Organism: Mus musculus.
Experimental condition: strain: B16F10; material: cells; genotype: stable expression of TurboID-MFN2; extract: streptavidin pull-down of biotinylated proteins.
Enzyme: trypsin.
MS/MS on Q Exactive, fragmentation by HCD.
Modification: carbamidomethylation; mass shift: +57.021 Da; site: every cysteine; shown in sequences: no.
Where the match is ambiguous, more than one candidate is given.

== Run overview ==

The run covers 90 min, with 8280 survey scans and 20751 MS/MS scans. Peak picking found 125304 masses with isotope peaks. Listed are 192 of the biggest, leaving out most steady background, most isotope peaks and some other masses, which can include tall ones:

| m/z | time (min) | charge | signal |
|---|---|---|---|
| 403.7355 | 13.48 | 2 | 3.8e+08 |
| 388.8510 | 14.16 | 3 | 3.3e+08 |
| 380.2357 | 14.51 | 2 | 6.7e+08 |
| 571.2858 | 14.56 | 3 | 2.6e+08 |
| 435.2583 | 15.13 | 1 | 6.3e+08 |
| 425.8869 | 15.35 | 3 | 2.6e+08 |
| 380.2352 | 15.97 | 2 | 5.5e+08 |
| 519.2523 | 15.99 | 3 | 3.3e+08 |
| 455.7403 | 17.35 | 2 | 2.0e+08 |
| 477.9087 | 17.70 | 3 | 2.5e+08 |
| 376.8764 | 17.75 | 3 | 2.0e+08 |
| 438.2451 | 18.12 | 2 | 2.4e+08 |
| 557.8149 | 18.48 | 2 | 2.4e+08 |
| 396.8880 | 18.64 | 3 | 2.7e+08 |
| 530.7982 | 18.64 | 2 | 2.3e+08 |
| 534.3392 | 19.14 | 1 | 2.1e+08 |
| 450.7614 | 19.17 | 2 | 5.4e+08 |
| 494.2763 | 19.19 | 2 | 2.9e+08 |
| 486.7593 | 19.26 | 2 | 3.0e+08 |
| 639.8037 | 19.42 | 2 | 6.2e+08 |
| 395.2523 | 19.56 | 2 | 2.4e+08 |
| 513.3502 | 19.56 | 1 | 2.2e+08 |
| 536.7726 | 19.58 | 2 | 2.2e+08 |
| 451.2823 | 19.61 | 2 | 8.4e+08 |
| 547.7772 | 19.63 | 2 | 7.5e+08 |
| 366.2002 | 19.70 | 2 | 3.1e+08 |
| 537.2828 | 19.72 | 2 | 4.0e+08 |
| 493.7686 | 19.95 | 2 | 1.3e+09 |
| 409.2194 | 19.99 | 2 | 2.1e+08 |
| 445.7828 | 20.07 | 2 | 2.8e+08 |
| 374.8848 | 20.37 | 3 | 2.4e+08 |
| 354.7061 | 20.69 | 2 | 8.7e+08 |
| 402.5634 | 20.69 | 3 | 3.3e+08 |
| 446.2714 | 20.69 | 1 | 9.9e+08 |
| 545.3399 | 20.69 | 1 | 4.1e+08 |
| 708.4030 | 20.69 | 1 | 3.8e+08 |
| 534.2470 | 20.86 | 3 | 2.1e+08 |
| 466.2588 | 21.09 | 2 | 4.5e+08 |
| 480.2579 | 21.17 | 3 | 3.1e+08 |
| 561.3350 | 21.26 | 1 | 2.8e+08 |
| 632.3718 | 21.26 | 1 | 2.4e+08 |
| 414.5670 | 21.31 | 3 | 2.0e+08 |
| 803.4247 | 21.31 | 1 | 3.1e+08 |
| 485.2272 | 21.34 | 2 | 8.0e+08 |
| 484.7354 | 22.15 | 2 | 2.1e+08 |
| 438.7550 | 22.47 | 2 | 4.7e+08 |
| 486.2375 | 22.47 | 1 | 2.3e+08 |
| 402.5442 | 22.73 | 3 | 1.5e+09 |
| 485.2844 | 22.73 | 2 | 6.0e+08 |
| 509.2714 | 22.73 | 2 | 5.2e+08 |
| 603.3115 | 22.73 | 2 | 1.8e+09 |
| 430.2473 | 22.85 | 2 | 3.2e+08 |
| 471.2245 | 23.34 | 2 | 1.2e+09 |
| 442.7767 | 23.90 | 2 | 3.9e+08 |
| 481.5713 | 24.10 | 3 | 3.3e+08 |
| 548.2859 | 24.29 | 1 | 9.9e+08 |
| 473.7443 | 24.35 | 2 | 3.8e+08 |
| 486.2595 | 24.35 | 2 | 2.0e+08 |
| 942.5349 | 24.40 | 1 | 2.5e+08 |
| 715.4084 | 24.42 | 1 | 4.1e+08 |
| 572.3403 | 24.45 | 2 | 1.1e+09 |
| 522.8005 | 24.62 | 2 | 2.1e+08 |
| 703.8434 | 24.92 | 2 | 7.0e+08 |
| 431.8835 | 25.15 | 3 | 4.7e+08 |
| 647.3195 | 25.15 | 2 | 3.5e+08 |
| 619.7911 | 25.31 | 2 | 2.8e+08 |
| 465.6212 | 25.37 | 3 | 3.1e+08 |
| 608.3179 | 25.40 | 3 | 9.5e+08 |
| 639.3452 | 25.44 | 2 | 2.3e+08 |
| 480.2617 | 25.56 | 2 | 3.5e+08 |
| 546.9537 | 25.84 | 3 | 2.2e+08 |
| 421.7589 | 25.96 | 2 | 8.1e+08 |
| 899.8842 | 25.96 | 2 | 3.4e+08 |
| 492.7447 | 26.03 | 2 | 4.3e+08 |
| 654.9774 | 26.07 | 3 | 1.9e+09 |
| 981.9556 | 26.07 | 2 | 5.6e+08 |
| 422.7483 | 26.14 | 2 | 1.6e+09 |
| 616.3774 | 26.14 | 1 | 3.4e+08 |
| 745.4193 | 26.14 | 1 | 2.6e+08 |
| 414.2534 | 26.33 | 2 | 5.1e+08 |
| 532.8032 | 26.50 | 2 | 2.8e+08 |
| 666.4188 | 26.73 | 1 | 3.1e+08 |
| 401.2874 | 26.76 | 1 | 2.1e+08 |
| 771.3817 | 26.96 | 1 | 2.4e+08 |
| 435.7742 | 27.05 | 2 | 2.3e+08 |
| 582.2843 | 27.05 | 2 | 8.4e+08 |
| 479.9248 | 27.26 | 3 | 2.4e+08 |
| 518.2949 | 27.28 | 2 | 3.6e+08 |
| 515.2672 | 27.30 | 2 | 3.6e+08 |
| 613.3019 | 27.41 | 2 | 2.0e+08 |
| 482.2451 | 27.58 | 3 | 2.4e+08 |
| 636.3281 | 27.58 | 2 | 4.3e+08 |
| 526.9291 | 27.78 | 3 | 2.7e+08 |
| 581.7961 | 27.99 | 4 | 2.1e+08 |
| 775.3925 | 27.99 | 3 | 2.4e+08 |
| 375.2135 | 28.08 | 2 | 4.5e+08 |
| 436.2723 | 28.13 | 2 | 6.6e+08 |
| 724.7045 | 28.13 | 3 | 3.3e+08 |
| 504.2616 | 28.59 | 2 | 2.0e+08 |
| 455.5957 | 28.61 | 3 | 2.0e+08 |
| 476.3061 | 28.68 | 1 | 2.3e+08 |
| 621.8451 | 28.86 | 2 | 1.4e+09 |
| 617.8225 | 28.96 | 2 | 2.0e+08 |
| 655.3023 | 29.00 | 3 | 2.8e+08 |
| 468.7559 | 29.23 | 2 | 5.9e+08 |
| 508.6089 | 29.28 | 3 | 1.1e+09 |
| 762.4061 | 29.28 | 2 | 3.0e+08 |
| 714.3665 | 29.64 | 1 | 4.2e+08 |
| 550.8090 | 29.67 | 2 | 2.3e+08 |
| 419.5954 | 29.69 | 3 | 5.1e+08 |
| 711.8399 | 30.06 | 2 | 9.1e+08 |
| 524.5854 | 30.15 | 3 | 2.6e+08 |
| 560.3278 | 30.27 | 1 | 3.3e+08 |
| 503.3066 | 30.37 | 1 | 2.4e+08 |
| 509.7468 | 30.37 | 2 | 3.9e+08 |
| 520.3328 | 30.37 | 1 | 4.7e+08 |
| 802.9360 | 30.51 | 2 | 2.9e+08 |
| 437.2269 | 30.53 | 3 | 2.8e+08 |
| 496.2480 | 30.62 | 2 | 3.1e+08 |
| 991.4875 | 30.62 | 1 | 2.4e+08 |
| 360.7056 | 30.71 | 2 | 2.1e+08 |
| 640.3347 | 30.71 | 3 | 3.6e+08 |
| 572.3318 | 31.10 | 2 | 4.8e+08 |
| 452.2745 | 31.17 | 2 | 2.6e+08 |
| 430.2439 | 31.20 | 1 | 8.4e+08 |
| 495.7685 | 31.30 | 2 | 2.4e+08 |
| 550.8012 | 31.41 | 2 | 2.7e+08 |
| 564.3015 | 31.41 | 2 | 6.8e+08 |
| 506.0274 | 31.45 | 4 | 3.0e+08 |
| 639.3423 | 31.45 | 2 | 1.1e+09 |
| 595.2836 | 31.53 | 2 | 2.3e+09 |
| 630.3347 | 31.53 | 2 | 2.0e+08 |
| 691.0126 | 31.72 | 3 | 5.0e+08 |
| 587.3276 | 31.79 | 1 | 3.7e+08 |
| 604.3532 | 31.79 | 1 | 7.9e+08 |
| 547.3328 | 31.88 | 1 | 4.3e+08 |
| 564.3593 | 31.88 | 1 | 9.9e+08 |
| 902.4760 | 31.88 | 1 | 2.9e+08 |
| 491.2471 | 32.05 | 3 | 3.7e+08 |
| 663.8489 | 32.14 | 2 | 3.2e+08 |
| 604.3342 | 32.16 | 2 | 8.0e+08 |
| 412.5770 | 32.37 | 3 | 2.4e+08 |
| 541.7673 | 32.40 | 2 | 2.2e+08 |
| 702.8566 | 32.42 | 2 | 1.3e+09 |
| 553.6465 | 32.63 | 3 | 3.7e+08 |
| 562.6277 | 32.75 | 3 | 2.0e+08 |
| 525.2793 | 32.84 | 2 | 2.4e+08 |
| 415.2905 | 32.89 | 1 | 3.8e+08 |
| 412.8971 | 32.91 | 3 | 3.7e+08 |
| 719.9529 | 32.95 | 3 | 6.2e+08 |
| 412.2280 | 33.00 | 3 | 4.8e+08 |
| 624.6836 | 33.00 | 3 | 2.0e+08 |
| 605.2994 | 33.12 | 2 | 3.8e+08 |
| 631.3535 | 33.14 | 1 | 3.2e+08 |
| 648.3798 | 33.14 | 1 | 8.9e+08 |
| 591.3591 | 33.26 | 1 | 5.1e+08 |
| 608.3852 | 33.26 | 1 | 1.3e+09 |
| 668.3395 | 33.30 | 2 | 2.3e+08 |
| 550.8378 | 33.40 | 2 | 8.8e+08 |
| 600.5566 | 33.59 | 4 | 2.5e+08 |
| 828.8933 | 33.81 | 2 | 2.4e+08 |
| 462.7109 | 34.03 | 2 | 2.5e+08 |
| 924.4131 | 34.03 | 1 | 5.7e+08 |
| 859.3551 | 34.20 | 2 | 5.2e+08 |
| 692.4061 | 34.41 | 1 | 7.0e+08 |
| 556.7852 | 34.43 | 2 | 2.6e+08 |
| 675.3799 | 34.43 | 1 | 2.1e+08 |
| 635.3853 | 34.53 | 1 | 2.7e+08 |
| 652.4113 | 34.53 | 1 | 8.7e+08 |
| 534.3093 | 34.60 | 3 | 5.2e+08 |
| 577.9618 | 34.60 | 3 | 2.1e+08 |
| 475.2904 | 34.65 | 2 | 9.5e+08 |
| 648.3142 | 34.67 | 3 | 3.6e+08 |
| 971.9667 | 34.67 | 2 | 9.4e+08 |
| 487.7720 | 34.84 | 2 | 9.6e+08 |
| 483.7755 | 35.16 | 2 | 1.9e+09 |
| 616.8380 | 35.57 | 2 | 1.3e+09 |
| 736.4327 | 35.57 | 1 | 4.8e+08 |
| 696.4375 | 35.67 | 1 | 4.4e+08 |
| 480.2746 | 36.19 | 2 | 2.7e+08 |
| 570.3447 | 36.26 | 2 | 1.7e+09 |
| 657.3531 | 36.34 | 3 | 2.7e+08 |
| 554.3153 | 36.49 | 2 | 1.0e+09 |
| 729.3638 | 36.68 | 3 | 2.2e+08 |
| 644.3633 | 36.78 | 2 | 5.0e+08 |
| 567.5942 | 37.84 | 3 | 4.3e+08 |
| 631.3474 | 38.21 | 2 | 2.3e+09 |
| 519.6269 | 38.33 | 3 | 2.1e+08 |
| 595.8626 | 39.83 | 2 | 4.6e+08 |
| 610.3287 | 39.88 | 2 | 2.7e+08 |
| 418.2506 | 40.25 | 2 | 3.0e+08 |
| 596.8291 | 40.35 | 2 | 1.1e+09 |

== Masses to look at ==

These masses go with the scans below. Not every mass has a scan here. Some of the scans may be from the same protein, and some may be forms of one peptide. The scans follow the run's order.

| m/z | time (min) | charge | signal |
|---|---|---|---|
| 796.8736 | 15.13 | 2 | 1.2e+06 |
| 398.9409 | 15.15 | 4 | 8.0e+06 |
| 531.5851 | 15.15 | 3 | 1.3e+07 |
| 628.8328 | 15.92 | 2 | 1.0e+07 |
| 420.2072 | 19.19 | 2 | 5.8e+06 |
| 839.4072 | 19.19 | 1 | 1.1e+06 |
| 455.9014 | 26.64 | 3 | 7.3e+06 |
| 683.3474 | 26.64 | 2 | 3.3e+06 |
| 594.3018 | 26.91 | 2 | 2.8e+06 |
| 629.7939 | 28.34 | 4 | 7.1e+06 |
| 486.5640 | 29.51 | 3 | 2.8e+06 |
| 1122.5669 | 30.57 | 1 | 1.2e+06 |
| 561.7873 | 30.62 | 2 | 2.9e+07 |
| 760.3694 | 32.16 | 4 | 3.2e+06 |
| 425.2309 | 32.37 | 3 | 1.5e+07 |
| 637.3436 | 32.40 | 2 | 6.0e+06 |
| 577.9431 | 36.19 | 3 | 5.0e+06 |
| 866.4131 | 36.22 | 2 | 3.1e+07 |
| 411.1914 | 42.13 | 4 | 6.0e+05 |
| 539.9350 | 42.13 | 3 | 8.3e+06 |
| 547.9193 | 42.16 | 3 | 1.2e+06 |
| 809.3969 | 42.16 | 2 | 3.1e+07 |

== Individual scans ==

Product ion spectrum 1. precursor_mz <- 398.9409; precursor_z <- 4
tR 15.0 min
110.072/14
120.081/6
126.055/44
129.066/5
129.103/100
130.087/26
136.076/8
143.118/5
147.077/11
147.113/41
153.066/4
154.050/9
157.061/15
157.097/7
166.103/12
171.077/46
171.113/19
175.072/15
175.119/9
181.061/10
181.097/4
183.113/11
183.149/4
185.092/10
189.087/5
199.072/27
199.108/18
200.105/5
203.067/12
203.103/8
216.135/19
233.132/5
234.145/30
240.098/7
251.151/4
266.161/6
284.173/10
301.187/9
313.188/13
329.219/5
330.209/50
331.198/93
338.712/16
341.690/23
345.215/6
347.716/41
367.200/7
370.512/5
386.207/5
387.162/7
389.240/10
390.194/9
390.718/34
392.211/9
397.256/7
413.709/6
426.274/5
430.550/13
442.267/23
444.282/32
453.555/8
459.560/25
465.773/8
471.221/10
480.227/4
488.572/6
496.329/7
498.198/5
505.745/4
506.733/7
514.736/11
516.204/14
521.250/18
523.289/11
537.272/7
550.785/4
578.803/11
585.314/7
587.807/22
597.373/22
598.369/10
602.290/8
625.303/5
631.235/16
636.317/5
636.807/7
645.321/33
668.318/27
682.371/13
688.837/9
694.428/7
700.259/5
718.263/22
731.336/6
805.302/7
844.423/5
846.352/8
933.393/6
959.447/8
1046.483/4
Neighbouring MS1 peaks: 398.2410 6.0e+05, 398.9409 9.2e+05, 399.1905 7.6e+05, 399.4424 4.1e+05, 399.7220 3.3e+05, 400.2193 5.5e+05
First choice: ESSDEDRDSKLPSK
Confidence in the match: 99%
Runners-up: n/a
Source protein: Rab-like protein 6 (Rabl6, Q5U3K5)
Fragment matches: [(129.103, "y1-H2O"), (130.087, "y1-NH3"), (147.113, "y1"), (157.097, "y3-H2O 2+"), (166.103, "y3 2+"), (189.087, "a2"), (199.072, "b2-H2O"), (216.135, "y2-H2O"), (234.145, "y2"), (313.188, "y3-H2O"), (329.219, "SKL internal"), (330.209, "y6 2+"), (331.198, "y3"), (387.162, "DRD internal"), (392.211, "y10 3+"), (426.274, "y4-H2O"), (430.550, "y11 3+"), (444.282, "y4"), (459.560, "y12 3+"), (465.773, "y8 2+"), (488.572, "y13 3+"), (516.204, "DEDR internal"), (523.289, "y9 2+"), (578.803, "y10-H2O 2+"), (587.807, "y10 2+"), (636.317, "y11-H2O 2+"), (636.807, "y11-NH3 2+"), (645.321, "y11 2+"), (688.837, "y12 2+")]

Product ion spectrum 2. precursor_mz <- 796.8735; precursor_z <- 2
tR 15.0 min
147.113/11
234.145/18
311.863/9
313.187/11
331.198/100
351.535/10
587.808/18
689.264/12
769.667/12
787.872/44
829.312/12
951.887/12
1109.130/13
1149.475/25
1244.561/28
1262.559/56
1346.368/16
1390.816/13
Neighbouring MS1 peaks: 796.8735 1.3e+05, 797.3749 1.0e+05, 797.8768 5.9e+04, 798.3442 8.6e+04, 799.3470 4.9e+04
Same neutral mass as scan 1, in a different charge state and at about the same time. The peaks in common include scan 1's y1, y2, y3 and y10 2+.
First choice: ESSDEDRDSKLPSK
Confidence in the match: 90%
Runners-up: n/a
Source protein: Rab-like protein 6 (Rabl6, Q5U3K5)
Fragment matches: [(147.113, "y1"), (234.145, "y2"), (313.187, "y3-H2O"), (331.198, "y3"), (587.808, "y10 2+"), (787.872, "precursor-H2O 2+"), (1149.475, "b10"), (1262.559, "b11")]

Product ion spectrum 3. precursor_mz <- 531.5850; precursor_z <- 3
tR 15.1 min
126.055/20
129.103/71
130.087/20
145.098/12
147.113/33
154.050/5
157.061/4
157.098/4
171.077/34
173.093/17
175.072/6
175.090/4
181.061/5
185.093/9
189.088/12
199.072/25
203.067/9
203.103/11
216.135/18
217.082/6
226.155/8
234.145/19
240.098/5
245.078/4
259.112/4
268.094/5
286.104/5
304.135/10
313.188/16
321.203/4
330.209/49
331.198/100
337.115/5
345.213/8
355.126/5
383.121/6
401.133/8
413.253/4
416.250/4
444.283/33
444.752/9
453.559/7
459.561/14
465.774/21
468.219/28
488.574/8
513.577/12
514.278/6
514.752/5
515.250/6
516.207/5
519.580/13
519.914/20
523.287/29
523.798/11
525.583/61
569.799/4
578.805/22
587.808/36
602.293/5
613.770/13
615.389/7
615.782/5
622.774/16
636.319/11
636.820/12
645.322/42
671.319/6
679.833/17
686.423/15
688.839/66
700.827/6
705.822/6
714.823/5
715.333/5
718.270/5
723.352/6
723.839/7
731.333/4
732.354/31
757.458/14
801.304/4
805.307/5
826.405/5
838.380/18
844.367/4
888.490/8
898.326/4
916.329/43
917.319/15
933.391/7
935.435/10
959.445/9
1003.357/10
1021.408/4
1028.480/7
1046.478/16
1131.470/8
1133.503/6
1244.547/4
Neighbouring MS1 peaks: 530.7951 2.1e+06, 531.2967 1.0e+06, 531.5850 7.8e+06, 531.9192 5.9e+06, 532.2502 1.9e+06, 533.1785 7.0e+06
The same neutral mass as scan 2, at another charge and at about the same time. Shared peaks include scan 2's y1, y2, y3 and y10 2+.
First choice: ESSDEDRDSKLPSK
Confidence in the match: 99%
Runners-up: n/a
Source protein: Rab-like protein 6 (Rabl6, Q5U3K5)
Fragment matches: [(129.103, "y1-H2O"), (130.087, "y1-NH3"), (147.113, "y1"), (157.061, "SS-H2O internal"), (157.098, "y3-H2O 2+"), (175.072, "SS internal"), (185.093, "PS internal"), (189.088, "a2"), (199.072, "b2-H2O"), (203.067, "SD internal"), (216.135, "y2-H2O"), (217.082, "b2"), (234.145, "y2"), (245.078, "DE internal"), (286.104, "b3-H2O"), (313.188, "y3-H2O"), (321.203, "y6-H2O 2+"), (330.209, "y6 2+"), (331.198, "y3"), (401.133, "b4-H2O"), (444.283, "y4"), (459.561, "y12 3+"), (465.774, "y8 2+"), (488.574, "y13 3+"), (514.278, "y9-H2O 2+"), (516.207, "DEDR internal"), (523.287, "y9 2+"), (525.583, "precursor-H2O 3+"), (578.805, "y10-H2O 2+"), (587.808, "y10 2+"), (622.774, "b11-H2O 2+"), (636.319, "y11-H2O 2+"), (636.820, "y11-H2O 2+ iso1"), (645.322, "y11 2+"), (679.833, "y12-H2O 2+"), (688.839, "y12 2+"), (714.823, "b13-H2O 2+"), (723.352, "y13-H2O 2+"), (723.839, "y13-NH3 2+"), (732.354, "y13 2+"), (801.304, "b7-H2O"), (916.329, "b8-H2O"), (917.319, "b8-NH3"), (1003.357, "b9-H2O"), (1244.547, "b11-H2O")]

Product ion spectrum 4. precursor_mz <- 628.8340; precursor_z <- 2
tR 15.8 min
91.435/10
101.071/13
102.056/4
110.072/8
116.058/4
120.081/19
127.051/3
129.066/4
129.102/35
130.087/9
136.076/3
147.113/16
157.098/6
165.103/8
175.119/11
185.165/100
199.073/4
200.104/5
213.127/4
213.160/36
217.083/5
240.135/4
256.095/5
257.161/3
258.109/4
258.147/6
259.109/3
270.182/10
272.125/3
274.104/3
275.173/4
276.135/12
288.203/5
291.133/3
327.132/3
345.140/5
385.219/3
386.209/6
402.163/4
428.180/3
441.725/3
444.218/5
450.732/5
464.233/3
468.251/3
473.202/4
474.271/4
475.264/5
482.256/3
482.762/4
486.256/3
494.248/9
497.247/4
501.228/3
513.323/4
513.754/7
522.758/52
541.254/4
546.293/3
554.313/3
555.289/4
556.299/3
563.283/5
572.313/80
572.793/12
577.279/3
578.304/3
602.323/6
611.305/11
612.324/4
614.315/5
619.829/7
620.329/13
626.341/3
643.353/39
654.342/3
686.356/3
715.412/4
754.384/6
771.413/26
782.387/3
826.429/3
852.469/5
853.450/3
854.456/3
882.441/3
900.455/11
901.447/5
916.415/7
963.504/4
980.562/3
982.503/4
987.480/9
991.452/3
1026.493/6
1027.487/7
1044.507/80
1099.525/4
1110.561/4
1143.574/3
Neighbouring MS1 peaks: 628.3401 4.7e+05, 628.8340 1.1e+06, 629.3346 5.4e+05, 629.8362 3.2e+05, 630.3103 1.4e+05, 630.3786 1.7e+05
First choice: LVGSEQAPGRDK
Confidence in the match: 99%
Runners-up: n/a
Source protein: Rab-like protein 6 (Rabl6, Q5U3K5)
Fragment matches: [(101.071, "immonium Q"), (102.056, "immonium E"), (129.102, "y1-H2O"), (130.087, "y1-NH3"), (147.113, "y1"), (157.098, "VG internal"), (185.165, "a2"), (199.073, "SE-H2O internal"), (200.104, "QA internal"), (213.160, "b2"), (217.083, "SE internal"), (256.095, "GSE-H2O internal"), (258.109, "EQ internal"), (270.182, "b3"), (274.104, "GSE internal"), (327.132, "SEQ-H2O internal"), (345.140, "SEQ internal"), (386.209, "y7 2+"), (402.163, "GSEQ internal"), (441.725, "y8-H2O 2+"), (450.732, "y8 2+"), (468.251, "b5-H2O"), (475.264, "y4"), (486.256, "b5"), (494.248, "y9 2+"), (513.754, "y10-H2O 2+"), (522.758, "y10 2+"), (555.289, "y5-NH3"), (563.283, "y11-H2O 2+"), (572.313, "y5"), (614.315, "b6"), (619.829, "precursor-H2O 2+"), (643.353, "y6"), (754.384, "y7-NH3"), (771.413, "y7"), (882.441, "y8-H2O"), (900.455, "y8"), (987.480, "y9"), (1026.493, "y10-H2O"), (1027.487, "y10-NH3"), (1044.507, "y10"), (1110.561, "b11"), (1143.574, "y11")]

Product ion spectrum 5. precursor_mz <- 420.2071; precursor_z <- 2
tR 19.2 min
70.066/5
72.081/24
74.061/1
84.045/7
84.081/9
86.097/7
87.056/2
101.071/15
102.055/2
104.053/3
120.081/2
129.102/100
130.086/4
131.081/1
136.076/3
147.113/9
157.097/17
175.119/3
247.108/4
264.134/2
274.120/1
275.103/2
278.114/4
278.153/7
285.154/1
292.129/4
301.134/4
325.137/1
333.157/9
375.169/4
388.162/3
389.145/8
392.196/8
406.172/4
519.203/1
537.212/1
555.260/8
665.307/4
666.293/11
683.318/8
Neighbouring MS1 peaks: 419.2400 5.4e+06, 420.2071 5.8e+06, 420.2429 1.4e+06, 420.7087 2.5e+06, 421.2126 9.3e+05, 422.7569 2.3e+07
First choice: GVQYNMK
Confidence in the match: 99%
Runners-up: n/a
Source protein: Rab-like protein 6 (Rabl6, Q5U3K5)
Fragment matches: [(72.081, "immonium V"), (84.045, "immonium Q-NH3"), (84.081, "immonium K-NH3"), (87.056, "immonium N"), (101.071, "immonium Q"), (104.053, "immonium M"), (129.102, "a2"), (130.086, "y1-NH3"), (136.076, "immonium Y"), (147.113, "y1"), (157.097, "b2"), (264.134, "QY-CO internal"), (278.114, "YN internal"), (278.153, "y2"), (285.154, "b3"), (292.129, "QY internal"), (375.169, "y3-NH3"), (392.196, "y3"), (406.172, "QYN internal"), (537.212, "QYNM internal"), (555.260, "y4"), (666.293, "y5-NH3"), (683.318, "y5")]

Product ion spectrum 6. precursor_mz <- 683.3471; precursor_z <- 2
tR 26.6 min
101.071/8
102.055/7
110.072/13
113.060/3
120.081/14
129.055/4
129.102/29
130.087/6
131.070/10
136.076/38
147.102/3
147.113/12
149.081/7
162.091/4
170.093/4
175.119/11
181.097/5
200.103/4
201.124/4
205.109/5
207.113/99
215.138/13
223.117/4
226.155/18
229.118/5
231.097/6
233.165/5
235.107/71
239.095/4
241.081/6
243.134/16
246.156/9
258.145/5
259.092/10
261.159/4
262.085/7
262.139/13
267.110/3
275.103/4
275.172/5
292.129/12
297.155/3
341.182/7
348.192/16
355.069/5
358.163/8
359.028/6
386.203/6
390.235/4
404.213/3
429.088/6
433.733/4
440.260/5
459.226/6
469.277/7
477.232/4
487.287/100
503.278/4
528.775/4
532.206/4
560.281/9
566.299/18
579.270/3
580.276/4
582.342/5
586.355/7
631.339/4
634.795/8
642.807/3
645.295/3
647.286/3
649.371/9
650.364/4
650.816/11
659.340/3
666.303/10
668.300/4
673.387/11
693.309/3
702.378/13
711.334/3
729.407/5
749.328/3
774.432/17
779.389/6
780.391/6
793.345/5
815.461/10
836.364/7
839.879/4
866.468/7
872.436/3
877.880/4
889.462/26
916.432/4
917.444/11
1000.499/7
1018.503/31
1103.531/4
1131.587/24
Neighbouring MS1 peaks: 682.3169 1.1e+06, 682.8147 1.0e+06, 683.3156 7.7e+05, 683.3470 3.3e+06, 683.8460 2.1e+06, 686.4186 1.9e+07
First choice: SFLEDTSVPKDK
Confidence in the match: 99%
Runners-up: n/a
Source protein: Rab-like protein 6 (Rabl6, Q5U3K5)
Fragment matches: [(102.055, "immonium E"), (120.081, "immonium F"), (129.102, "y1-H2O"), (130.087, "y1-NH3"), (147.113, "y1"), (207.113, "a2"), (215.138, "LE-CO internal"), (226.155, "PK internal"), (233.165, "FL-CO internal"), (235.107, "b2"), (243.134, "LE internal"), (261.159, "FL internal"), (262.139, "y2"), (341.182, "PKD internal"), (348.192, "b3"), (358.163, "LED internal"), (390.235, "y3"), (459.226, "b4-H2O"), (469.277, "y4-H2O"), (477.232, "b4"), (487.287, "y4"), (566.299, "y10 2+"), (586.355, "y5"), (673.387, "y6"), (693.309, "b6"), (774.432, "y7"), (872.436, "y8-NH3"), (889.462, "y8"), (1000.499, "y9-H2O"), (1018.503, "y9"), (1131.587, "y10")]

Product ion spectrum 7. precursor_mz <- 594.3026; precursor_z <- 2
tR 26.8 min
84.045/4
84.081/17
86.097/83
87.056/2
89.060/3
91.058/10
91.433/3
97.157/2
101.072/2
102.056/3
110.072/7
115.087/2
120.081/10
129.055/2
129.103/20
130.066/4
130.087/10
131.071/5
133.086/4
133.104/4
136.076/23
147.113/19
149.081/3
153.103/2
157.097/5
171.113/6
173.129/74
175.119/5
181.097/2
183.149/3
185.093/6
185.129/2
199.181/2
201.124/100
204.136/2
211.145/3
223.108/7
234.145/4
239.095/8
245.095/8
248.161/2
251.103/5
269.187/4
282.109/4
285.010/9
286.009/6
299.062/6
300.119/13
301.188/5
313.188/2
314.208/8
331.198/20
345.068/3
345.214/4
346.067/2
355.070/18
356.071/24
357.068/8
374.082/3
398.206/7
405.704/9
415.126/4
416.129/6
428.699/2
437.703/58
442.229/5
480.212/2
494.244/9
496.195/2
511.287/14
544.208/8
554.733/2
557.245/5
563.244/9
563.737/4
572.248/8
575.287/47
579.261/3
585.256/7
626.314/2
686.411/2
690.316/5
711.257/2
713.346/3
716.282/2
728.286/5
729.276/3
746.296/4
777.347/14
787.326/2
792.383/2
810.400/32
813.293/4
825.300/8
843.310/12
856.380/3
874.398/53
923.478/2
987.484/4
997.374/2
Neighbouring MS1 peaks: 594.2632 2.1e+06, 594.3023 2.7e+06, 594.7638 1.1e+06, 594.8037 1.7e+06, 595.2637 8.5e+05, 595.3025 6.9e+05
First choice: SLLPSDPM[Oxidation]PSK
Confidence in the match: 99%
Runners-up: n/a
Source protein: Rab-like protein 6 (Rabl6, Q5U3K5)
Fragment matches: [(84.081, "immonium K-NH3"), (86.097, "immonium L/I"), (129.103, "y1-H2O"), (130.087, "y1-NH3"), (147.113, "y1"), (157.097, "PS-CO internal"), (173.129, "a2"), (183.149, "LP-CO internal"), (185.093, "PS internal"), (201.124, "b2"), (211.145, "LP internal"), (234.145, "y2"), (245.095, "PM[Oxidation] internal"), (282.109, "PSD-H2O internal"), (300.119, "PSD internal"), (313.188, "y3-H2O"), (314.208, "b3"), (331.198, "y3"), (405.704, "y8-CH4SO 2+"), (428.699, "y8-H2O 2+"), (437.703, "y8 2+"), (494.244, "y9 2+"), (511.287, "y5-CH4SO"), (544.208, "PSDPM[Oxidation] internal"), (575.287, "y5"), (626.314, "y6-CH4SO"), (690.316, "y6"), (713.346, "y7-CH4SO"), (777.347, "y7"), (810.400, "y8-CH4SO"), (856.380, "y8-H2O"), (874.398, "y8"), (923.478, "y9-CH4SO"), (987.484, "y9")]

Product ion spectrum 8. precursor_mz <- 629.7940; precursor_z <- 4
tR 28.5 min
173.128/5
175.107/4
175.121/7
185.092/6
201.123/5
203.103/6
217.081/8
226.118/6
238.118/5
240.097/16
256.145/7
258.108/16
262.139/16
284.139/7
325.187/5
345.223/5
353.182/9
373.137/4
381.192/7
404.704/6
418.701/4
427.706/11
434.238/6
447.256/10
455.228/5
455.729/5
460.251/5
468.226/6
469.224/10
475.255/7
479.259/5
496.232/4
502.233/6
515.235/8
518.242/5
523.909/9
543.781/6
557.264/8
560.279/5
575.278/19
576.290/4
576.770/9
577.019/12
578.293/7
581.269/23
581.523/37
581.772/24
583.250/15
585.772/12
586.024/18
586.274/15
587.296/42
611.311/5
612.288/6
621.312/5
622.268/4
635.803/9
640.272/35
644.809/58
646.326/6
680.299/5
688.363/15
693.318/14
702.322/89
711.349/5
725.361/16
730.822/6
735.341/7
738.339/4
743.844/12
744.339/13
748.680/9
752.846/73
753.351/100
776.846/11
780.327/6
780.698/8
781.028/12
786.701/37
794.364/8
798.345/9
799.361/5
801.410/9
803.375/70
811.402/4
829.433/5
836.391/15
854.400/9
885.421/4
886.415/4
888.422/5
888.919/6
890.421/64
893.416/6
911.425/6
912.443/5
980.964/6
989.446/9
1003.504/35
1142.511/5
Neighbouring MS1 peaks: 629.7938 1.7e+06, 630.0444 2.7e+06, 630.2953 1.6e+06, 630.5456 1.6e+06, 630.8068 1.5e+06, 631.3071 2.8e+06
First choice: GTPPWSDGLTTDDSERPQEGKDK
Confidence in the match: 99%
Runners-up: n/a
Source protein: Rab-like protein 6 (Rabl6, Q5U3K5)
Fragment matches: [(238.118, "b3-H2O"), (262.139, "y2"), (325.187, "a4"), (353.182, "b4"), (381.192, "PPW internal"), (447.256, "y4"), (468.226, "PPWS internal"), (479.259, "y8 2+"), (502.233, "y13 3+"), (543.781, "y9 2+"), (578.293, "y10-H2O 2+"), (583.250, "PPWSD internal"), (587.296, "y10 2+"), (635.803, "y11-H2O 2+"), (640.272, "PPWSDG internal"), (644.809, "y11 2+"), (693.318, "y12-H2O 2+"), (702.322, "y12 2+"), (743.844, "y13-H2O 2+"), (744.339, "y13-NH3 2+"), (752.846, "y13 2+"), (753.351, "y13 2+ iso1"), (780.327, "b8-H2O"), (786.701, "y21 3+"), (794.364, "y14-H2O 2+"), (798.345, "b8"), (801.410, "y7"), (803.375, "y14 2+"), (888.422, "y16 2+"), (888.919, "y16 2+ iso1"), (893.416, "b9-H2O"), (911.425, "b9"), (989.446, "y18 2+")]

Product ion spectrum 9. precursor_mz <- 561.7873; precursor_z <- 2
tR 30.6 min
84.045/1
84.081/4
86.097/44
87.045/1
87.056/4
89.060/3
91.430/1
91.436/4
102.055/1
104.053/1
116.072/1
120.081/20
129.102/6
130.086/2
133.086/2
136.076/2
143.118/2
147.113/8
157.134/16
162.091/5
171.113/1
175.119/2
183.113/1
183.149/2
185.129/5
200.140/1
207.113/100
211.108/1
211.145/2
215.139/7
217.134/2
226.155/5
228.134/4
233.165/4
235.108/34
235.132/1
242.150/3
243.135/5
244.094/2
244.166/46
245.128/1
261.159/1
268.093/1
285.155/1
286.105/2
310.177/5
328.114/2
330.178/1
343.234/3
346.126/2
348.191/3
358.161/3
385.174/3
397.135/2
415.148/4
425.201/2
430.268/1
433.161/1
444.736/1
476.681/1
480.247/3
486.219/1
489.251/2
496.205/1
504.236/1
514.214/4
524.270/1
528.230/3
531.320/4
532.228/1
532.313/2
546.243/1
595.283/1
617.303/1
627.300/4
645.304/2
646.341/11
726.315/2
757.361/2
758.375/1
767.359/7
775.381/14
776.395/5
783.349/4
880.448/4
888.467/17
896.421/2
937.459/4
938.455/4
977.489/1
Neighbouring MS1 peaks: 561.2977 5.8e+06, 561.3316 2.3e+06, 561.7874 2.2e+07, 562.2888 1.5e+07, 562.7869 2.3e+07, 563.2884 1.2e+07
Against scan 6, the neutral mass is about 243.12 Da lighter. Recurring here: that scan's b2, b3 and y1. Shifted by that mass: scan 6's y4 to 244.166 (y2 here), y5 to 343.234 (y3 here), y6 to 430.268 (y4 here), y7 to 531.320 (y5 here), y8 to 646.341 (y6 here).
First choice: SFLEDTSVPK
Confidence in the match: 99%
Runners-up: n/a
Source protein: Rab-like protein 6 (Rabl6, Q5U3K5)
Fragment matches: [(84.045, "immonium E-H2O"), (84.081, "immonium K-NH3"), (86.097, "immonium L/I"), (102.055, "immonium E"), (120.081, "immonium F"), (129.102, "y1-H2O"), (130.086, "y1-NH3"), (147.113, "y1"), (207.113, "a2"), (215.139, "LE-CO internal"), (226.155, "y2-H2O"), (233.165, "FL-CO internal"), (235.108, "b2"), (243.135, "LE internal"), (244.166, "y2"), (261.159, "FL internal"), (328.114, "EDT-H2O internal"), (330.178, "b3-H2O"), (343.234, "y3"), (346.126, "EDT internal"), (348.191, "b3"), (358.161, "LED internal"), (430.268, "y4"), (444.736, "y8 2+"), (531.320, "y5"), (646.341, "y6"), (775.381, "y7"), (888.467, "y8")]

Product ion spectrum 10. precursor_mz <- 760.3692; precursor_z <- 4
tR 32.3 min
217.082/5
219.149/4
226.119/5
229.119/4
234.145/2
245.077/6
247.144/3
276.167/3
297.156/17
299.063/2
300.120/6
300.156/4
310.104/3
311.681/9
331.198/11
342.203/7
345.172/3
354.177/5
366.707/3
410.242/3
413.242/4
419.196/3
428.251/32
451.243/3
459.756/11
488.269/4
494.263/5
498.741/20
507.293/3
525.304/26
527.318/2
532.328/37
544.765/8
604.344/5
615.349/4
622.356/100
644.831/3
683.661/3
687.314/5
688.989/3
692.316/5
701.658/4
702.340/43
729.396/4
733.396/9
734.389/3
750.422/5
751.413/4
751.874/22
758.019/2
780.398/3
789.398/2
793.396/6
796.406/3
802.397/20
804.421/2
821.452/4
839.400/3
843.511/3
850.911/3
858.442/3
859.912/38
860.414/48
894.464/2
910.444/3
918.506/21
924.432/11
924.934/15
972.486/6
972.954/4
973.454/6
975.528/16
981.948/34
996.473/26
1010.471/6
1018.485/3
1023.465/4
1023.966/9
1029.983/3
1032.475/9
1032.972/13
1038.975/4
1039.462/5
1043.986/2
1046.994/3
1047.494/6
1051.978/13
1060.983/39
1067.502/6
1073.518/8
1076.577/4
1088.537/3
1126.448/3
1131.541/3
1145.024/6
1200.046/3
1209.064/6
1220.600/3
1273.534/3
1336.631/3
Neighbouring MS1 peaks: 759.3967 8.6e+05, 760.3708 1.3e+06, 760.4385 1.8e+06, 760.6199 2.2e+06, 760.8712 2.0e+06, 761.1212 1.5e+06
First choice: MGRFPVREDLSDVTDEDTGPAQPPPPSK
Confidence in the match: 99%
Runners-up: n/a
Source protein: Rab-like protein 6 (Rabl6, Q5U3K5)
Fragment matches: [(217.082, "TD internal"), (226.119, "QP internal"), (229.119, "DL internal"), (234.145, "y2"), (245.077, "ED internal"), (297.156, "PAQ internal"), (311.681, "y6 2+"), (331.198, "y3"), (345.172, "b3"), (354.177, "GPAQ internal"), (366.707, "y7-H2O 2+"), (410.242, "y4-H2O"), (428.251, "y4"), (451.243, "y9-NH3 2+"), (459.756, "y9 2+"), (488.269, "y10 2+"), (507.293, "y5-H2O"), (525.304, "y5"), (544.765, "b9 2+"), (604.344, "y6-H2O"), (622.356, "y6"), (644.831, "b11 2+"), (702.340, "b12 2+"), (733.396, "y7-NH3"), (750.422, "y7"), (751.874, "b13 2+"), (793.396, "b14-H2O 2+"), (802.397, "b14 2+"), (804.421, "y8-NH3"), (821.452, "y8"), (850.911, "b15-H2O 2+"), (859.912, "b15 2+"), (860.414, "b15 2+ iso1"), (918.506, "y9"), (924.432, "b16 2+"), (924.934, "b16 2+ iso1"), (972.954, "b17-H2O 2+"), (973.454, "b17-H2O 2+ iso1"), (975.528, "y10"), (981.948, "b17 2+"), (1023.465, "b18-H2O 2+"), (1023.966, "b18-NH3 2+"), (1032.475, "b18 2+"), (1032.972, "b18 2+ iso1"), (1051.978, "b19-H2O 2+"), (1060.983, "b19 2+"), (1076.577, "y11"), (1088.537, "b9"), (1145.024, "b21 2+"), (1200.046, "b22-H2O 2+"), (1209.064, "b22 2+")]

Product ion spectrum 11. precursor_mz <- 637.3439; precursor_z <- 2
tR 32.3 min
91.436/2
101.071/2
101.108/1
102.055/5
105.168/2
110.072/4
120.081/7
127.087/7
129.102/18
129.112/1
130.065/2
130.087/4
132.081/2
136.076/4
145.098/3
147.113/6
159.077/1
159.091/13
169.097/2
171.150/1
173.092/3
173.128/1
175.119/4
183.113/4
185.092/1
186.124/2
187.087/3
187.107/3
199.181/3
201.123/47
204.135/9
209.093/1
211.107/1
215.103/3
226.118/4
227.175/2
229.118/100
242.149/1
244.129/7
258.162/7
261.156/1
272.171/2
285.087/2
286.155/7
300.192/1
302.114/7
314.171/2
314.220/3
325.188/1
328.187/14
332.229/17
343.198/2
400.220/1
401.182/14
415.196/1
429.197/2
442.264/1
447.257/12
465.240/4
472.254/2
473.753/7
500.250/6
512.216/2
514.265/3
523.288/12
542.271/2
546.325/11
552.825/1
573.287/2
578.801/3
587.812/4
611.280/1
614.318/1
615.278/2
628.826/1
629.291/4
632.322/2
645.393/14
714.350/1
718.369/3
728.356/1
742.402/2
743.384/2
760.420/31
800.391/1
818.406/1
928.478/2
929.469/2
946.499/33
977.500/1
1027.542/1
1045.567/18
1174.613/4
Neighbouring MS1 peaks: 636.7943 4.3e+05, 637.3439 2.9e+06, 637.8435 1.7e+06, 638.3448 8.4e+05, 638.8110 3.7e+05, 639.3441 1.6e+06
First choice: VEVWDVVDKGK
Confidence in the match: 99%
Runners-up: n/a
Source protein: Rab-like protein 6 (Rabl6, Q5U3K5)
Fragment matches: [(101.108, "immonium K"), (102.055, "immonium E"), (129.102, "y1-H2O"), (130.087, "y1-NH3"), (147.113, "y1"), (159.091, "immonium W"), (186.124, "y2-H2O"), (187.107, "y2-NH3"), (201.123, "a2"), (204.135, "y2"), (211.107, "b2-H2O"), (215.103, "DV internal"), (229.118, "b2"), (244.129, "DK internal"), (258.162, "VW-CO internal"), (286.155, "VW internal"), (300.192, "a3"), (302.114, "WD internal"), (314.171, "DVV internal"), (314.220, "y3-H2O"), (328.187, "b3"), (332.229, "y3"), (343.198, "VDK internal"), (400.220, "VDKG internal"), (401.182, "VWD internal"), (415.196, "EVW internal"), (429.197, "DVVD internal"), (442.264, "VVDK internal"), (447.257, "y4"), (465.240, "y8-NH3 2+"), (473.753, "y8 2+"), (500.250, "VWDV internal"), (514.265, "b4"), (523.288, "y9 2+"), (546.325, "y5"), (578.801, "y10-H2O 2+"), (587.812, "y10 2+"), (611.280, "b5-H2O"), (628.826, "precursor-NH3 2+"), (629.291, "b5"), (645.393, "y6"), (728.356, "b6"), (742.402, "y7-H2O"), (760.420, "y7"), (929.469, "y8-NH3"), (946.499, "y8"), (1045.567, "y9"), (1174.613, "y10")]

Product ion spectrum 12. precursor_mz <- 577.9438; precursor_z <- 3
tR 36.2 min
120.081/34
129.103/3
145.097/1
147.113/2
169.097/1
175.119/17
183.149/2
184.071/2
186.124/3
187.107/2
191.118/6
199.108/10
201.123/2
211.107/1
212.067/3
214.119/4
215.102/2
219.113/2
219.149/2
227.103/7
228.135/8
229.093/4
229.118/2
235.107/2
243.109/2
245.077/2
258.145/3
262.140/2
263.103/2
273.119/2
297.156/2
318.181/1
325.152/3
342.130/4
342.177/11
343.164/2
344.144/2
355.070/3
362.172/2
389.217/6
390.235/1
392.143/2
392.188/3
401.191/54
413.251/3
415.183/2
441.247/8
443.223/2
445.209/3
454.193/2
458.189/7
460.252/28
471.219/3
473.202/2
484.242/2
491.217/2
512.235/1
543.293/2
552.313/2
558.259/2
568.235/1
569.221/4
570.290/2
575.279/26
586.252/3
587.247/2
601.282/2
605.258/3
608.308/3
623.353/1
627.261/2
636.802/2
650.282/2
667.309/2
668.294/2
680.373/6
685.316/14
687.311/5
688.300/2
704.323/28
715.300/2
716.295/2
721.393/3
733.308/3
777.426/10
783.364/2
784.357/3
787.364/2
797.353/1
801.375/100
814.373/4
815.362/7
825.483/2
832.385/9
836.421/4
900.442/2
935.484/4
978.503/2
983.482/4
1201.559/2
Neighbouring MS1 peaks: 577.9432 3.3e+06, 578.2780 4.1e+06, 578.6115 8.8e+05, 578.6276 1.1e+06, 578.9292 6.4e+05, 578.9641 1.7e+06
First choice: VQNVEDFVPEDGLDR
Confidence in the match: 99%
Runners-up: n/a
Source protein: Rab-like protein 6 (Rabl6, Q5U3K5)
Fragment matches: [(120.081, "immonium F"), (175.119, "y1"), (186.124, "NV-CO internal"), (199.108, "PE-CO internal"), (201.123, "VE-CO internal"), (211.107, "b2-NH3"), (214.119, "NV internal"), (227.103, "PE internal"), (228.135, "b2"), (229.118, "VE internal"), (235.107, "DF-CO internal"), (243.109, "QN internal"), (245.077, "ED internal"), (263.103, "DF internal"), (273.119, "y2-NH3"), (325.152, "b3-NH3"), (342.130, "PED internal"), (342.177, "b3"), (343.164, "NVE internal"), (344.144, "VED internal"), (362.172, "DFV internal"), (392.143, "EDF internal"), (392.188, "y7-H2O 2+"), (401.191, "y7 2+"), (413.251, "a4"), (415.183, "EDGL internal"), (441.247, "b4"), (443.223, "y4-NH3"), (458.189, "NVED internal"), (460.252, "y4"), (471.219, "QNVE internal"), (491.217, "VEDF internal"), (512.235, "PEDGL internal"), (570.290, "b5"), (575.279, "y5"), (627.261, "PEDGLD internal"), (667.309, "b6-H2O"), (668.294, "b6-NH3"), (685.316, "b6"), (687.311, "y12-NH3 2+"), (704.323, "y6"), (783.364, "y7-H2O"), (801.375, "y7"), (814.373, "b7-H2O"), (815.362, "b7-NH3"), (832.385, "b7"), (900.442, "y8")]

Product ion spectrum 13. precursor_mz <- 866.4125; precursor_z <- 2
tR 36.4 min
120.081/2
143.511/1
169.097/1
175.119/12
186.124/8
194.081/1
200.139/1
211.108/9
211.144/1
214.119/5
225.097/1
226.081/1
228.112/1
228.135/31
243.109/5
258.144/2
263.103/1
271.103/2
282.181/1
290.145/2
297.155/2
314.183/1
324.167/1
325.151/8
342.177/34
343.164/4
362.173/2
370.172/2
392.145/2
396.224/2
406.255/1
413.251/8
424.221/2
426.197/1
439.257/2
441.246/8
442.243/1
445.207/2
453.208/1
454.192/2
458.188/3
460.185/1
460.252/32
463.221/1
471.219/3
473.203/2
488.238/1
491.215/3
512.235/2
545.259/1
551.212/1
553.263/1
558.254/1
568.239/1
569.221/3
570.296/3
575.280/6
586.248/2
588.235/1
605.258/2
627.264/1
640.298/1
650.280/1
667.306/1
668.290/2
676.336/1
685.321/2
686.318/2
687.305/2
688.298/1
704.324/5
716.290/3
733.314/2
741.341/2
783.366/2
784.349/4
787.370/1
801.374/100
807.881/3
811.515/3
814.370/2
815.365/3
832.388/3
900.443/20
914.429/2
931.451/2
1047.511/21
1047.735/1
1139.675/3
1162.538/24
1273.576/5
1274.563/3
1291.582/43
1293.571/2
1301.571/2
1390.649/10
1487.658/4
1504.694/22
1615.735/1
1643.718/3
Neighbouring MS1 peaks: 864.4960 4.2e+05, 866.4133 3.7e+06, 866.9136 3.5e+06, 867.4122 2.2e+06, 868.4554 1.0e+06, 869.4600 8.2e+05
The same neutral mass as scan 12, in a different charge state and at about the same time. Shared peaks include that scan's b6, b7, y1, y4, y5, y6, y7 and y8.
First choice: VQNVEDFVPEDGLDR
Confidence in the match: 99%
Runners-up: n/a
Source protein: Rab-like protein 6 (Rabl6, Q5U3K5)
Fragment matches: [(120.081, "immonium F"), (175.119, "y1"), (186.124, "NV-CO internal"), (200.139, "a2"), (211.108, "b2-NH3"), (214.119, "NV internal"), (228.135, "b2"), (243.109, "QN internal"), (263.103, "DF internal"), (290.145, "y2"), (314.183, "a3"), (324.167, "b3-H2O"), (325.151, "b3-NH3"), (342.177, "b3"), (343.164, "NVE internal"), (362.173, "DFV internal"), (392.145, "EDF internal"), (413.251, "a4"), (424.221, "b4-NH3"), (441.246, "b4"), (442.243, "y4-H2O"), (458.188, "NVED internal"), (460.252, "y4"), (471.219, "QNVE internal"), (491.215, "VEDF internal"), (512.235, "PEDGL internal"), (553.263, "b5-NH3"), (558.254, "y5-NH3"), (575.280, "y5"), (627.264, "PEDGLD internal"), (667.306, "b6-H2O"), (668.290, "b6-NH3"), (685.321, "b6"), (686.318, "y6-H2O"), (704.324, "y6"), (783.366, "y7-H2O"), (784.349, "y7-NH3"), (801.374, "y7"), (807.881, "y14-H2O 2+"), (814.370, "b7-H2O"), (815.365, "b7-NH3"), (832.388, "b7"), (900.443, "y8"), (914.429, "b8-NH3"), (931.451, "b8"), (1047.511, "y9"), (1162.538, "y10"), (1273.576, "y11-H2O"), (1274.563, "y11-NH3"), (1291.582, "y11"), (1390.649, "y12"), (1487.658, "y13-NH3"), (1504.694, "y13"), (1615.735, "y14-NH3")]

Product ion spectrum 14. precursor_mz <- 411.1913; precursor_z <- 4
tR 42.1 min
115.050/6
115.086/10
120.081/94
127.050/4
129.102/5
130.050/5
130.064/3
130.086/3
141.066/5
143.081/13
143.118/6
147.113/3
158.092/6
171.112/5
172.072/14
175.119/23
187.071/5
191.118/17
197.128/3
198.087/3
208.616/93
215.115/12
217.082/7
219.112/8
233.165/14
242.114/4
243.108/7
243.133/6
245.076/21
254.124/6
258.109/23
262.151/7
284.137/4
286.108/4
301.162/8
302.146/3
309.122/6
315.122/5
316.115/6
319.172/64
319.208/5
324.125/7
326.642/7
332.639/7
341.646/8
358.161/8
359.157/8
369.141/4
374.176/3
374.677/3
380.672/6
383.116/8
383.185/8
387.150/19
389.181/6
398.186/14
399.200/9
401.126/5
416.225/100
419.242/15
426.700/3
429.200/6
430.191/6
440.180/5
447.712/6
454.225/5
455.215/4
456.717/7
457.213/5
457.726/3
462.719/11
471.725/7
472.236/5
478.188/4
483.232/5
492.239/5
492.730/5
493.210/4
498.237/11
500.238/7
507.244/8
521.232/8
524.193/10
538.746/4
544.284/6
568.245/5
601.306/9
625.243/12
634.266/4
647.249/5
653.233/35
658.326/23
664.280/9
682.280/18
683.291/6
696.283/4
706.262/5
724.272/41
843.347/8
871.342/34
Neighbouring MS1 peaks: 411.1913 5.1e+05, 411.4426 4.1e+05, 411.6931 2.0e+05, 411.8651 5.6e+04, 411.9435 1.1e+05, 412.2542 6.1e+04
First choice: AADELEAFLGGGAPGSR with an aluminium ion in place of three protons (+23.958 Da); the site is not settled
Confidence in the match: 90%
Runners-up: n/a
Source protein: Rab-like protein 6 (Rabl6, Q5U3K5)
Fragment matches: [(115.050, "GG internal"), (115.086, "a2"), (120.081, "immonium F"), (143.081, "b2"), (143.118, "LG-CO internal"), (158.092, "y1-NH3"), (171.112, "LG internal"), (172.072, "GGG internal"), (175.119, "y1"), (187.071, "AD internal"), (191.118, "AF-CO internal"), (208.616, "y4 2+"), (217.082, "DE-CO internal"), (219.112, "AF internal"), (242.114, "PGS internal"), (243.108, "GGGA internal"), (243.133, "EL internal"), (245.076, "DE internal"), (258.109, "b3"), (262.151, "y2"), (301.162, "y3-H2O"), (302.146, "y3-NH3"), (316.115, "ADE internal"), (319.172, "y3"), (358.161, "DEL internal"), (359.157, "a4"), (369.141, "b4-H2O"), (387.150, "b4"), (399.200, "y4-NH3"), (416.225, "y4"), (429.200, "ADEL internal"), (500.238, "b5"), (544.284, "y6"), (601.306, "y7"), (625.243, "a6"), (653.233, "b6"), (658.326, "y8"), (696.283, "a7"), (706.262, "b7-H2O"), (724.272, "b7"), (843.347, "a8"), (871.342, "b8")]

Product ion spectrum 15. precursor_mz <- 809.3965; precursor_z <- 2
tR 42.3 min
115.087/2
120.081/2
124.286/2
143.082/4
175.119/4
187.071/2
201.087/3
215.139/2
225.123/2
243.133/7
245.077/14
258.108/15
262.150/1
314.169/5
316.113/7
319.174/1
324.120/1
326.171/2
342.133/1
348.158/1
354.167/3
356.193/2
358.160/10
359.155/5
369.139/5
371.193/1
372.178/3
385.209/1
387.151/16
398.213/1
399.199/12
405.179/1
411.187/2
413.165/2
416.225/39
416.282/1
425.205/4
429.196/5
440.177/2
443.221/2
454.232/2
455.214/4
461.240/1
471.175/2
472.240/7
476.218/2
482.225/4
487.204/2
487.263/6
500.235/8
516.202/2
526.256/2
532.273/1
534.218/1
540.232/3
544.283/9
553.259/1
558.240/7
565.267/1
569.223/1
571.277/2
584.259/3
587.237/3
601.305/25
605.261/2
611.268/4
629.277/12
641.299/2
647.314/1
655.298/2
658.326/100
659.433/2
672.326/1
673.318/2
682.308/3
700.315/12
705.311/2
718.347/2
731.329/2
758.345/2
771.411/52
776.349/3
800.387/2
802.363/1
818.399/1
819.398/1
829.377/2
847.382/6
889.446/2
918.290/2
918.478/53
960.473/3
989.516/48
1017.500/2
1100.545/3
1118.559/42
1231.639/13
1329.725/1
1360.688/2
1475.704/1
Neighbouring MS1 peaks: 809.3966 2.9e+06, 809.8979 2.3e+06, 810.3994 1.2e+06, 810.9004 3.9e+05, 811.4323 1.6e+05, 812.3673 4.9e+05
Compared with scan 14, the neutral mass is about 23.96 Da lighter. The peaks in common include scan 14's b5, y1, y2, y3, y4, y6, y7 and y8. Moved by the same mass: scan 14's b6 to 629.277, b7 to 700.315, b8 to 847.382.
First choice: AADELEAFLGGGAPGSR
Confidence in the match: 99%
Runners-up: n/a
Source protein: Rab-like protein 6 (Rabl6, Q5U3K5)
Fragment matches: [(115.087, "a2"), (120.081, "immonium F"), (143.082, "b2"), (175.119, "y1"), (187.071, "AD internal"), (201.087, "EA internal"), (215.139, "EL-CO internal"), (225.123, "EL-H2O internal"), (243.133, "EL internal"), (245.077, "DE internal"), (258.108, "b3"), (262.150, "y2"), (314.169, "LEA internal"), (316.113, "ADE internal"), (319.174, "y3"), (348.158, "EAF internal"), (354.167, "ELE-H2O internal"), (358.160, "DEL internal"), (359.155, "a4"), (369.139, "b4-H2O"), (372.178, "ELE internal"), (387.151, "b4"), (398.213, "y4-H2O"), (399.199, "y4-NH3"), (416.225, "y4"), (429.196, "ADEL internal"), (461.240, "LEAF internal"), (472.240, "a5"), (482.225, "b5-H2O"), (487.204, "DELE internal"), (487.263, "y5"), (500.235, "b5"), (544.283, "y6"), (601.305, "y7"), (611.268, "b6-H2O"), (629.277, "b6"), (641.299, "y8-NH3"), (658.326, "y8"), (682.308, "b7-H2O"), (700.315, "b7"), (771.411, "y9"), (800.387, "precursor-H2O 2+"), (829.377, "b8-H2O"), (847.382, "b8"), (918.478, "y10"), (960.473, "b9"), (989.516, "y11"), (1100.545, "y12-H2O"), (1118.559, "y12"), (1231.639, "y13"), (1360.688, "y14"), (1475.704, "y15")]

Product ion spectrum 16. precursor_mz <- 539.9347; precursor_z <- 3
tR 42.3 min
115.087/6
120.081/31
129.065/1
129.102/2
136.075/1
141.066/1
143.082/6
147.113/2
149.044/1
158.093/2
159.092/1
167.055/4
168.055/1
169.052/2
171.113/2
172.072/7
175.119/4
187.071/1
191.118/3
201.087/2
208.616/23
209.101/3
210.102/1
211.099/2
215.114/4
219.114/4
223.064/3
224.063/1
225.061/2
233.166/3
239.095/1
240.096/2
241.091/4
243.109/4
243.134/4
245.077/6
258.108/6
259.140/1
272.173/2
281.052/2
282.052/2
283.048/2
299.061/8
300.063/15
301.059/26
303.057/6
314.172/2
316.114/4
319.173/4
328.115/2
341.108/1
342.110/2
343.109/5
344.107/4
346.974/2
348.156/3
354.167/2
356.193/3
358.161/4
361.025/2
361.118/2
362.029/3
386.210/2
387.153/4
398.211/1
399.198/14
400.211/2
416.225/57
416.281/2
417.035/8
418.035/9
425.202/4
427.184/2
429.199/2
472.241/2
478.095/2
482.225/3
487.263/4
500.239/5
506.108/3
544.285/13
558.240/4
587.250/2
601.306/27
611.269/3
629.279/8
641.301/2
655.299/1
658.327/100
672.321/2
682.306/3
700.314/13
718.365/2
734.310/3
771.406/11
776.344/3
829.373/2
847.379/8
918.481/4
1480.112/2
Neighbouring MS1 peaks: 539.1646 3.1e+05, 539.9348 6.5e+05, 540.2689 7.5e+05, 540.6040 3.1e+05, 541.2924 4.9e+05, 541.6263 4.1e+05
Same neutral mass as scan 15, at another charge and at about the same time. The peaks in common include scan 15's y3, y4, y5, y6, y7, y8, y9 and y10.
First choice: AADELEAFLGGGAPGSR
Confidence in the match: 99%
Runners-up: n/a
Source protein: Rab-like protein 6 (Rabl6, Q5U3K5)
Fragment matches: [(115.087, "a2"), (120.081, "immonium F"), (129.065, "GA internal"), (143.082, "b2"), (158.093, "y1-NH3"), (171.113, "LG internal"), (172.072, "GGG internal"), (175.119, "y1"), (187.071, "AD internal"), (191.118, "AF-CO internal"), (201.087, "EA internal"), (208.616, "y4 2+"), (219.114, "AF internal"), (240.096, "b3-H2O"), (243.109, "GGGA internal"), (243.134, "EL internal"), (245.077, "DE internal"), (258.108, "b3"), (314.172, "LEA internal"), (316.114, "ADE internal"), (319.173, "y3"), (348.156, "EAF internal"), (358.161, "DEL internal"), (386.210, "y9 2+"), (387.153, "b4"), (398.211, "y4-H2O"), (399.198, "y4-NH3"), (416.225, "y4"), (429.199, "ADEL internal"), (472.241, "a5"), (482.225, "b5-H2O"), (487.263, "y5"), (500.239, "b5"), (544.285, "y6"), (601.306, "y7"), (611.269, "b6-H2O"), (629.279, "b6"), (641.301, "y8-NH3"), (658.327, "y8"), (672.321, "a7"), (682.306, "b7-H2O"), (700.314, "b7"), (771.406, "y9"), (829.373, "b8-H2O"), (847.379, "b8"), (918.481, "y10")]

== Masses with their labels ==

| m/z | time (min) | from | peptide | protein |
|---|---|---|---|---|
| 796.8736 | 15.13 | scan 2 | ESSDEDRDSKLPSK | Rabl6 |
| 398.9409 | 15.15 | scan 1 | ESSDEDRDSKLPSK | Rabl6 |
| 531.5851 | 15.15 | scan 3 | ESSDEDRDSKLPSK | Rabl6 |
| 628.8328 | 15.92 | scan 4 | LVGSEQAPGRDK | Rabl6 |
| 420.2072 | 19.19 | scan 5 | GVQYNMK | Rabl6 |
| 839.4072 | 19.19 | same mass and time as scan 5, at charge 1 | GVQYNMK | Rabl6 |
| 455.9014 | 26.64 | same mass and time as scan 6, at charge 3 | SFLEDTSVPKDK | Rabl6 |
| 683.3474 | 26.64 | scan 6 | SFLEDTSVPKDK | Rabl6 |
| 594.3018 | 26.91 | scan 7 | SLLPSDPM[Oxidation]PSK | Rabl6 |
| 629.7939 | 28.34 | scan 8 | GTPPWSDGLTTDDSERPQEGKDK | Rabl6 |
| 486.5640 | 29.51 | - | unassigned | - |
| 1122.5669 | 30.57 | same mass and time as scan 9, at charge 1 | SFLEDTSVPK | Rabl6 |
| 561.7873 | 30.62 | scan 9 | SFLEDTSVPK | Rabl6 |
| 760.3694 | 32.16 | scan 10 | MGRFPVREDLSDVTDEDTGPAQPPPPSK | Rabl6 |
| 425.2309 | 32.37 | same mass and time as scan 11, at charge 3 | VEVWDVVDKGK | Rabl6 |
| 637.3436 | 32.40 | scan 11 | VEVWDVVDKGK | Rabl6 |
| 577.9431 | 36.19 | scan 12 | VQNVEDFVPEDGLDR | Rabl6 |
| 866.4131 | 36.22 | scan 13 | VQNVEDFVPEDGLDR | Rabl6 |
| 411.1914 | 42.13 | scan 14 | AADELEAFLGGGAPGSR with an aluminium ion in place of three protons (+23.958 Da); the site is not settled | Rabl6 |
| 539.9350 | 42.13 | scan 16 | AADELEAFLGGGAPGSR | Rabl6 |
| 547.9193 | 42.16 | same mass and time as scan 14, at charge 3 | AADELEAFLGGGAPGSR plus an aluminium ion in place of three protons (+23.958 Da), site not determined | Rabl6 |
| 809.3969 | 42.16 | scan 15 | AADELEAFLGGGAPGSR | Rabl6 |

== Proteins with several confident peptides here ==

- Scans 1, 2, 3, 4, 5, 6, 7, 8, 9, 10, 11, 12, 13, 14, 15 and 16: 11 peptides of Rab-like protein 6 (Rabl6, Q5U3K5). These scans cover residues 8-19, 39-45, 96-106, 399-425, 467-477, 525-547, 584-611, 636-649 and 699-715 of its 725 residues.